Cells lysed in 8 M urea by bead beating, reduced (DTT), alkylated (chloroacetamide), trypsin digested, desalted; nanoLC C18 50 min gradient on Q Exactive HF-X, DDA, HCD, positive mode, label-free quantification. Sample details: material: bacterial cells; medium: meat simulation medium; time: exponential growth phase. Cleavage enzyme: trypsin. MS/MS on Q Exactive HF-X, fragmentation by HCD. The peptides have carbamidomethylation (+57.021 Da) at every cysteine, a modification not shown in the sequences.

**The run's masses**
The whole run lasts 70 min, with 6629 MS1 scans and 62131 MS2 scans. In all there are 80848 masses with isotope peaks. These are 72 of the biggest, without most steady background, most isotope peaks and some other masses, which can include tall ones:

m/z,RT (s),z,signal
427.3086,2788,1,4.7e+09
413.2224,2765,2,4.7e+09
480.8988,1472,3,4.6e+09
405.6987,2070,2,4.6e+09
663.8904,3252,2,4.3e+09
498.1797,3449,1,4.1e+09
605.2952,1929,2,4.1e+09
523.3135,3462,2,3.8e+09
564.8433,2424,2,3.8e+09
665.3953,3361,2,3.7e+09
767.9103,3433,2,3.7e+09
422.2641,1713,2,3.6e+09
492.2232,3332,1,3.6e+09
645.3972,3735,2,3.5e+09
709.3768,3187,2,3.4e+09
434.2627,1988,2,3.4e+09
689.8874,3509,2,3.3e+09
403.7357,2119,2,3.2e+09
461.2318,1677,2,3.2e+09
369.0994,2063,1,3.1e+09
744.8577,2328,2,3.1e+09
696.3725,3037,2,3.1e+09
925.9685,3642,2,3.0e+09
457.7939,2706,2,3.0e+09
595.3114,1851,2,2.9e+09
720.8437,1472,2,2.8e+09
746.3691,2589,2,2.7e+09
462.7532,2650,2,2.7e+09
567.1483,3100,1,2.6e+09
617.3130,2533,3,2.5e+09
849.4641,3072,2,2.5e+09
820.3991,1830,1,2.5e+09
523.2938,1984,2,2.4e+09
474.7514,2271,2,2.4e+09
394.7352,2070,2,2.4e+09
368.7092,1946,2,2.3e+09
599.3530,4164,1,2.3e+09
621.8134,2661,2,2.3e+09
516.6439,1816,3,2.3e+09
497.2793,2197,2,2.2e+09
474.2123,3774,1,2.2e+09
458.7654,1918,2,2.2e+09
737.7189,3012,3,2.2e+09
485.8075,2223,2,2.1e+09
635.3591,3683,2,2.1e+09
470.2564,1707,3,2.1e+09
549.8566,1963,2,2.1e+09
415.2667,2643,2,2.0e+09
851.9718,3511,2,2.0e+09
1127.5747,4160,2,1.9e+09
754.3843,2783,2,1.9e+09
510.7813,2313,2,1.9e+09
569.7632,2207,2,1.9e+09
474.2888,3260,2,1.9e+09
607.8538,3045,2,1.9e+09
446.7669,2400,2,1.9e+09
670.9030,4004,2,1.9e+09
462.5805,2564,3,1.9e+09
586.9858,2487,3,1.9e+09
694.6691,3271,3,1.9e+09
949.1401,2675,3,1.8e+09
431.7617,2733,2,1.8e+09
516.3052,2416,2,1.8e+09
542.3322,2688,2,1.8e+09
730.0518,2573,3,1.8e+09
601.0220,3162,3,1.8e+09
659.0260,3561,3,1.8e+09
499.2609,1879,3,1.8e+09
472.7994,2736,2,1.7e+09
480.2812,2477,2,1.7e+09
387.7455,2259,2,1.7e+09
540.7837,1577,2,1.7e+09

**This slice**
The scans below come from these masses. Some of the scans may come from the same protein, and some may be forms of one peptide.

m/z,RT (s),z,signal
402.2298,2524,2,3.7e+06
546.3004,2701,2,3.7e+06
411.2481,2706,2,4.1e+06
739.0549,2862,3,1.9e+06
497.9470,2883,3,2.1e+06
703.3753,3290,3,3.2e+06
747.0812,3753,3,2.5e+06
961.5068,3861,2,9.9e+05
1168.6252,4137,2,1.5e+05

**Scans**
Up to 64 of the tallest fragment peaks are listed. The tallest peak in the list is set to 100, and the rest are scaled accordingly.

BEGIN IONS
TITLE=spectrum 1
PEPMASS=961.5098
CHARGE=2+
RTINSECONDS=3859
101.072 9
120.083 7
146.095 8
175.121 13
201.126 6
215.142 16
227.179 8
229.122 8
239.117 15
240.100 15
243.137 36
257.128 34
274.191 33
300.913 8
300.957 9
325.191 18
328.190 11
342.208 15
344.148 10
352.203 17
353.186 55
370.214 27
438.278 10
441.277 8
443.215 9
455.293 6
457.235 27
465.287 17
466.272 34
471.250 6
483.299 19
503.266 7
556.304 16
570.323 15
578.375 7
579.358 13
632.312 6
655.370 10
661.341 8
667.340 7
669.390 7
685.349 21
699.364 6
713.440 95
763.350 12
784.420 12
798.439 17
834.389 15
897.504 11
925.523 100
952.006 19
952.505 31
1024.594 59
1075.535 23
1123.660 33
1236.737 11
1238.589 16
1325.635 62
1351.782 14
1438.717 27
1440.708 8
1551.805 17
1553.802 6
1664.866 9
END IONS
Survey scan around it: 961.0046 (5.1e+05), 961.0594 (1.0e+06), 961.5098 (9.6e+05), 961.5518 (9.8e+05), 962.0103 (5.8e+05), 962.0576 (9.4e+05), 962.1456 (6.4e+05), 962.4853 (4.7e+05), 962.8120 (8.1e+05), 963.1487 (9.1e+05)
Plausible peptides: {"QQILISYLQAMENDVR isolated at M+1": "very strong"}
Explained peaks:
| m/z | ion |
|---|---|
| 101.072 | a1 |
| 175.121 | y1 |
| 201.126 | internal IS |
| 227.179 | internal IL |
| 239.117 | b2-H2O |
| 240.100 | b2-NH3 |
| 257.128 | b2 |
| 274.191 | y2 |
| 352.203 | b3-H2O |
| 353.186 | b3-NH3 |
| 370.214 | b3 |
| 465.287 | b4-H2O |
| 466.272 | b4-NH3 |
| 483.299 | b4 |
| 503.266 | y4 |
| 578.375 | b5-H2O |
| 579.358 | b5-NH3 |
| 632.312 | y5 |
| 763.350 | y6 |
| 834.389 | y7 |
| 952.006 | precursor-H2O 2+ |
| 952.505 | precursor-H2O 2+ isotope |
| 1075.535 | y9 |
| 1238.589 | y10 |
| 1325.635 | y11 |
| 1438.717 | y12 |
| 1551.805 | y13 |

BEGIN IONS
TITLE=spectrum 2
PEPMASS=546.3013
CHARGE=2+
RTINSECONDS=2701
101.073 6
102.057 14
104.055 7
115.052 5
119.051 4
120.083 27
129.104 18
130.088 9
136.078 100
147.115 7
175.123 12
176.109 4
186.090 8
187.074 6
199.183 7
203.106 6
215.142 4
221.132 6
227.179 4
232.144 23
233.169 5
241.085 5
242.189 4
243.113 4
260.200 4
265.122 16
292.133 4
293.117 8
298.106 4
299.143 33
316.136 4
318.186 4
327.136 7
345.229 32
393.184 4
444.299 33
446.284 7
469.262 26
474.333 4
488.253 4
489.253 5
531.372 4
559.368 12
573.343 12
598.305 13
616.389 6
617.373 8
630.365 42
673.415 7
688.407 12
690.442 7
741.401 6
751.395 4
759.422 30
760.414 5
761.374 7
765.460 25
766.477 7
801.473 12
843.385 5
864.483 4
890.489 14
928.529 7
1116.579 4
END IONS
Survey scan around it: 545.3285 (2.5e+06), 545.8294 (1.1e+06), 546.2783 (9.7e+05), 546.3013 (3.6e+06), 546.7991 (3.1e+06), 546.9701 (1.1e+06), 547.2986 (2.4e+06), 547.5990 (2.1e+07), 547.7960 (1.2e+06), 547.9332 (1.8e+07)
Plausible peptides: {"YYYQTIIK": "very strong"}
Explained peaks:
| m/z | ion |
|---|---|
| 101.073 | imm. Q |
| 129.104 | y1-H2O |
| 130.088 | y1-NH3 |
| 136.078 | imm. Y |
| 147.115 | y1 |
| 242.189 | y2-H2O |
| 260.200 | y2 |
| 299.143 | a2 |
| 327.136 | b2 |
| 393.184 | internal YQT |
| 474.333 | y4 |
| 765.460 | y6 |
| 928.529 | y7 |

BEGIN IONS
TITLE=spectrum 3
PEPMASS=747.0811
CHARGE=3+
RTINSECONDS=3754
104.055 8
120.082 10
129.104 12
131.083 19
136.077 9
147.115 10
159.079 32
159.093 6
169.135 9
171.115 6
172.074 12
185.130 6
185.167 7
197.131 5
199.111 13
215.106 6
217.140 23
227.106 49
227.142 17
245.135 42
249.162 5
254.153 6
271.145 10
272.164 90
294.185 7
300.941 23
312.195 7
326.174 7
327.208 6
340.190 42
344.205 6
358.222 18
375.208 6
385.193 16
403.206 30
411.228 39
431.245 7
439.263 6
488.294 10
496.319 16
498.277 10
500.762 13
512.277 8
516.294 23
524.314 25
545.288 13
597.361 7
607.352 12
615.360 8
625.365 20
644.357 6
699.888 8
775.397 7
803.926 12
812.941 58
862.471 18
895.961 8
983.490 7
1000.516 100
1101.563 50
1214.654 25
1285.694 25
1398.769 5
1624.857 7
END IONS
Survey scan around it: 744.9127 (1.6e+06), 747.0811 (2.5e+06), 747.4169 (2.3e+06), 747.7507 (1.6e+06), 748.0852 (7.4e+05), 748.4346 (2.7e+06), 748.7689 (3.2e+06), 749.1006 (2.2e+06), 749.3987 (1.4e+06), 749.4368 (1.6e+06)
Plausible peptides: {"SALMLVPEIALTPQMVNHFK": "very strong"}
Explained peaks:
| m/z | ion |
|---|---|
| 104.055 | imm. M |
| 120.082 | imm. F |
| 129.104 | y1-H2O |
| 131.083 | a2 |
| 147.115 | y1 |
| 159.079 | b2 |
| 169.135 | internal VP-CO |
| 171.115 | internal TP-CO |
| 185.130 | internal AL |
| 197.131 | internal VP |
| 199.111 | internal TP |
| 217.140 | internal LM-CO |
| 227.106 | internal PE |
| 245.135 | internal LM |
| 254.153 | b3-H2O |
| 272.164 | b3 |
| 294.185 | y2 |
| 312.195 | internal LTP |
| 326.174 | internal VPE |
| 340.190 | internal PEI |
| 344.205 | internal MLV |
| 358.222 | internal LML |
| 375.208 | a4 |
| 385.193 | b4-H2O |
| 403.206 | b4 |
| 411.228 | internal PEIA |
| 431.245 | y3 |
| 439.263 | internal LVPE |
| 488.294 | a5 |
| 498.277 | b5-H2O |
| 500.762 | y8 2+ |
| 516.294 | b5 |
| 524.314 | internal PEIAL |
| 545.288 | y4 |
| 615.360 | b6 |
| 625.365 | internal PEIALT |
| 644.357 | y5 |
| 699.888 | y12 2+ |
| 775.397 | y6 |
| 803.926 | y14-H2O 2+ |
| 812.941 | y14 2+ |
| 862.471 | y15 2+ |
| 983.490 | y8-NH3 |
| 1000.516 | y8 |
| 1101.563 | y9 |
| 1214.654 | y10 |
| 1285.694 | y11 |
| 1398.769 | y12 |
| 1624.857 | y14 |

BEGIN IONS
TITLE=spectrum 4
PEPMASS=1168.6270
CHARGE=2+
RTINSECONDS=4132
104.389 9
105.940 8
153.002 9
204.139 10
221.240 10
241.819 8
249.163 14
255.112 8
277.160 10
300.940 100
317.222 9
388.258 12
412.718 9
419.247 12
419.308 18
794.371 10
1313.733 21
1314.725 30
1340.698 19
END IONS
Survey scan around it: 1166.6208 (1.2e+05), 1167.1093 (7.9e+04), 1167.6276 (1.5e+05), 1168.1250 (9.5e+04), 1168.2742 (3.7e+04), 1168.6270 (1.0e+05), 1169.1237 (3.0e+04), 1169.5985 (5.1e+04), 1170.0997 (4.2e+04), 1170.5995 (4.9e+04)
Plausible peptides: {"YIASLMDLNPVLNEEMLALGK isolated at M+2": "strong"}
Explained peaks:
| m/z | ion |
|---|---|
| 204.139 | y2 |
| 249.163 | a2 |
| 277.160 | b2 |
| 317.222 | y3 |
| 388.258 | y4 |
| 794.371 | b7 |
| 1313.733 | y12 |
| 1314.725 | y12 isotope |

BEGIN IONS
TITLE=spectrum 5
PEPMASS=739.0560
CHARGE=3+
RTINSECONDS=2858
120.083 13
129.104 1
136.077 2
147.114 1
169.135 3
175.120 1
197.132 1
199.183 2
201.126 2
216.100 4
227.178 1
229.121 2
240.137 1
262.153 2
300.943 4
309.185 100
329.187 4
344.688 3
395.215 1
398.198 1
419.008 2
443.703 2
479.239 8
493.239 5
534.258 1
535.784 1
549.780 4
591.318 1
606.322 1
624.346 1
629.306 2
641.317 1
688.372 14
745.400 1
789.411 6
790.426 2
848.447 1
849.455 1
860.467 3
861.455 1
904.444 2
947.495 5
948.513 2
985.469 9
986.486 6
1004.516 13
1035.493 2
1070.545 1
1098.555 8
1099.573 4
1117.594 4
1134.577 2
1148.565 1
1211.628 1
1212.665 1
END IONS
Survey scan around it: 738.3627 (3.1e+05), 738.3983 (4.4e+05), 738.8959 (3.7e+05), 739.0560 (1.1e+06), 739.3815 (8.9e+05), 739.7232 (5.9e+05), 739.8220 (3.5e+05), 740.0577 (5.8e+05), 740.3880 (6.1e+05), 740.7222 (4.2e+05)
Plausible peptides: {"SLYHQCPVILGSATPSLESR": "very strong"}
Explained peaks:
| m/z | ion |
|---|---|
| 136.077 | imm. Y |
| 175.120 | y1 |
| 201.126 | b2 |
| 262.153 | y2 |
| 344.688 | y6 2+ |
| 395.215 | y7 2+ |
| 443.703 | b7 2+ |
| 493.239 | b8 2+ |
| 549.780 | b9 2+ |
| 591.318 | y5 |
| 606.322 | b10 2+ |
| 629.306 | b5 |
| 688.372 | y6 |
| 789.411 | y7 |
| 849.455 | y16-NH3 2+ |
| 860.467 | y8 |
| 947.495 | y9 |
| 985.469 | b8 |
| 986.486 | y10-H2O |
| 1004.516 | y10 |
| 1098.555 | b9 |
| 1099.573 | y11-H2O |
| 1117.594 | y11 |
| 1211.628 | b10 |
| 1212.665 | y12-H2O |
Likely also present: SQLLMDAAIADNSK (2+, m/z 738.88): y1 147.114, b2 216.100, b3 329.187, y5 534.258, y9 904.444, y10 1035.493

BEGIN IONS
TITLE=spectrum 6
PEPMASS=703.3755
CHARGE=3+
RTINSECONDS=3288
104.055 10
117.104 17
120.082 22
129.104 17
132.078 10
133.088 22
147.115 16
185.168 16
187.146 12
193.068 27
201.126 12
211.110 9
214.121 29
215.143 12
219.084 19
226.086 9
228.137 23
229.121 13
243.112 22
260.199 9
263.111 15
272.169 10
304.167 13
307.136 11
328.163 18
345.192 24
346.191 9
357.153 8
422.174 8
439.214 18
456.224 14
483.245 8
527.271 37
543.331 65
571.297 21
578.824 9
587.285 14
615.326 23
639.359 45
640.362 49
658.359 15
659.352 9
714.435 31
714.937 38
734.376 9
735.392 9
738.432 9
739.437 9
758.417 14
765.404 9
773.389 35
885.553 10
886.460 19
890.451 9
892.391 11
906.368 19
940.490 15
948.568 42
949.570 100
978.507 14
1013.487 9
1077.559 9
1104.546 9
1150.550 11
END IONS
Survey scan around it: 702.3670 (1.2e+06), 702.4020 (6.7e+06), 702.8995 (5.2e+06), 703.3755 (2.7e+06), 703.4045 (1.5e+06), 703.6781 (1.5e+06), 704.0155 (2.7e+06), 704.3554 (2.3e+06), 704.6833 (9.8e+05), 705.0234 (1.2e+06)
Plausible peptides: {"VQGFVVDIVHSTDYTGELK isolated at M+1": "moderate"}
Explained peaks:
| m/z | ion |
|---|---|
| 120.082 | imm. F |
| 129.104 | y1-H2O |
| 147.115 | y1 |
| 211.110 | b2-NH3 |
| 228.137 | b2 |
| 260.199 | y2 |
| 940.490 | y17 2+ |
| 1013.487 | y9 |
| 1150.550 | y10 |

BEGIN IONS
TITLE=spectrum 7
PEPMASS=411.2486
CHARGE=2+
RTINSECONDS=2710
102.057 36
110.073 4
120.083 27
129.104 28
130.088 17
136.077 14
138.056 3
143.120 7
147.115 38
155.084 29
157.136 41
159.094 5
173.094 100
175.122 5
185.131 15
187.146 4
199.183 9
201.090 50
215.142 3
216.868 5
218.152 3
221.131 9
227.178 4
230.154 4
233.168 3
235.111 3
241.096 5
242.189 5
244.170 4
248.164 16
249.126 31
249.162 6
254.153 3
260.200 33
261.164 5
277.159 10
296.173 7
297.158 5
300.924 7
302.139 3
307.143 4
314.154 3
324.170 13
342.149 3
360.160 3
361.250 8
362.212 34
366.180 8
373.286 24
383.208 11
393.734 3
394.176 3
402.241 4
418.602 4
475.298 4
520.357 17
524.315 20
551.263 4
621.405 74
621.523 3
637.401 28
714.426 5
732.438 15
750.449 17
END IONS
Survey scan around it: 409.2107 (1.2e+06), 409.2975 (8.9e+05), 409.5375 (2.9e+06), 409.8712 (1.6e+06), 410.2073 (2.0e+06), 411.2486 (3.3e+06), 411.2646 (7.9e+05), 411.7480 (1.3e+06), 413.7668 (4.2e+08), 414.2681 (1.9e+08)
Plausible peptides: {"AETFLLK": "very strong"}
Explained peaks:
| m/z | ion |
|---|---|
| 102.057 | imm. E |
| 120.083 | imm. F |
| 129.104 | y1-H2O |
| 130.088 | y1-NH3 |
| 147.115 | y1 |
| 173.094 | a2 |
| 199.183 | internal LL-CO |
| 201.090 | b2 |
| 221.131 | internal TF-CO |
| 227.178 | internal LL |
| 233.168 | internal FL-CO |
| 242.189 | y2-H2O |
| 249.126 | internal TF |
| 260.200 | y2 |
| 261.164 | internal FL |
| 302.139 | b3 |
| 362.212 | internal TFL |
| 373.286 | y3 |
| 402.241 | precursor-H2O 2+ |
| 475.298 | internal TFLL |
| 520.357 | y4 |
| 621.405 | y5 |
| 732.438 | y6-H2O |
| 750.449 | y6 |

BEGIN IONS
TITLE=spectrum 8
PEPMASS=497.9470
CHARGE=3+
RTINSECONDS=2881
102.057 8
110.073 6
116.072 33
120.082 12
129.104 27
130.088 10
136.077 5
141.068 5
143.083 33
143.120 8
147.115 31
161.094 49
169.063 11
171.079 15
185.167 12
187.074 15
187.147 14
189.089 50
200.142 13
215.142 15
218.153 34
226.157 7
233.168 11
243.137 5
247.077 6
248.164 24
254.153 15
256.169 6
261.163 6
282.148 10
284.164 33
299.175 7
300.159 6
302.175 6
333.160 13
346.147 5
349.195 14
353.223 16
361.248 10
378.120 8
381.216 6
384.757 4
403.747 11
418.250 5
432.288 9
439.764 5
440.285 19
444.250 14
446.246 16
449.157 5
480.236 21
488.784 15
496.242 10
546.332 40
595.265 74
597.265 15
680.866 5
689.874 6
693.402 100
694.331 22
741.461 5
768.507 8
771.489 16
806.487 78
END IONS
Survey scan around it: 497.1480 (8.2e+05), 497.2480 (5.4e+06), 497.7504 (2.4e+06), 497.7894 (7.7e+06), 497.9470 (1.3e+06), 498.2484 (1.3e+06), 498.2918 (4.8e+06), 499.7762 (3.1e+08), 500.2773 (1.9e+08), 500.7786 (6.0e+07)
Plausible peptides: {"IEEELHALIPEAK": "strong"}
Explained peaks:
| m/z | ion |
|---|---|
| 102.057 | imm. E |
| 110.073 | imm. H |
| 129.104 | y1-H2O |
| 130.088 | y1-NH3 |
| 147.115 | y1 |
| 200.142 | y2-H2O |
| 215.142 | a2 |
| 218.153 | y2 |
| 243.137 | b2 |
| 439.764 | y8 2+ |
| 444.250 | y4 |
| 680.866 | y12-H2O 2+ |
| 689.874 | y12 2+ |
| 741.461 | y7 |
Likely also present: STLFNAITK (2+, m/z 497.79): b2 189.089, y2 248.164, b3 302.175, y3 361.248, y4 432.288, y5 546.332, y6 693.402, y7 806.487

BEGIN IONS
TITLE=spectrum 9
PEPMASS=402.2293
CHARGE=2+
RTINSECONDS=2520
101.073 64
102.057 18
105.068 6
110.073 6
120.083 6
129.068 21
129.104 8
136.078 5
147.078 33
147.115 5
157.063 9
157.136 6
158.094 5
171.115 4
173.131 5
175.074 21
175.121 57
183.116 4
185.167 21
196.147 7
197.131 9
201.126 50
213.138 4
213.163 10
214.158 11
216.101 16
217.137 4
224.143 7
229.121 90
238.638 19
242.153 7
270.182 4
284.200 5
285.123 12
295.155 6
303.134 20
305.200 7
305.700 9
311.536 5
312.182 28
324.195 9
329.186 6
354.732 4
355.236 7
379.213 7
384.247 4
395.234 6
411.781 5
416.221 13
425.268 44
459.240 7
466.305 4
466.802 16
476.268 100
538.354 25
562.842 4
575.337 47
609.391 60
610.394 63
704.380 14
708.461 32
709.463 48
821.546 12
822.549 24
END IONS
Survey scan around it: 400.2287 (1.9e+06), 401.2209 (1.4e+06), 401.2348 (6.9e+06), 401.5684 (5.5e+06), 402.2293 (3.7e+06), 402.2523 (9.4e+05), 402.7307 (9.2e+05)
Plausible peptides: {"VEVPFGR": "very strong"}
Explained peaks:
| m/z | ion |
|---|---|
| 102.057 | imm. E |
| 120.083 | imm. F |
| 158.094 | y1-NH3 |
| 175.121 | y1 |
| 201.126 | a2 |
| 229.121 | b2 |
| 238.638 | y4 2+ |
| 379.213 | y3 |
| 459.240 | y4-NH3 |
| 476.268 | y4 |
| 575.337 | y5 |
| 704.380 | y6 |

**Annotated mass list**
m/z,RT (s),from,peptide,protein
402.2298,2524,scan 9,VEVPFGR,priA
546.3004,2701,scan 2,YYYQTIIK,priA
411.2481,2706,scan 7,AETFLLK,priA
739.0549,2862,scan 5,SLYHQCPVILGSATPSLESR,priA
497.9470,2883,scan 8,IEEELHALIPEAK,priA
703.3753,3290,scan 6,VQGFVVDIVHSTDYTGELK isolated at M+1 (uncertain),"priA, if the peptide is right"
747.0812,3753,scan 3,SALMLVPEIALTPQMVNHFK,priA
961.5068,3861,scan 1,QQILISYLQAMENDVR isolated at M+1,priA
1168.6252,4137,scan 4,YIASLMDLNPVLNEEMLALGK isolated at M+2,priA

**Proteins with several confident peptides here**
- Scans 1, 2, 3, 4, 5, 7, 8 and 9: 8 peptides of Replication restart protein PriA (priA, A0AAW9K0J3). These scans cover residues 38-44, 68-88, 203-218, 288-294, 318-337, 416-435, 568-580 and 759-766 of its 804 residues. Scan 6 may belong here too.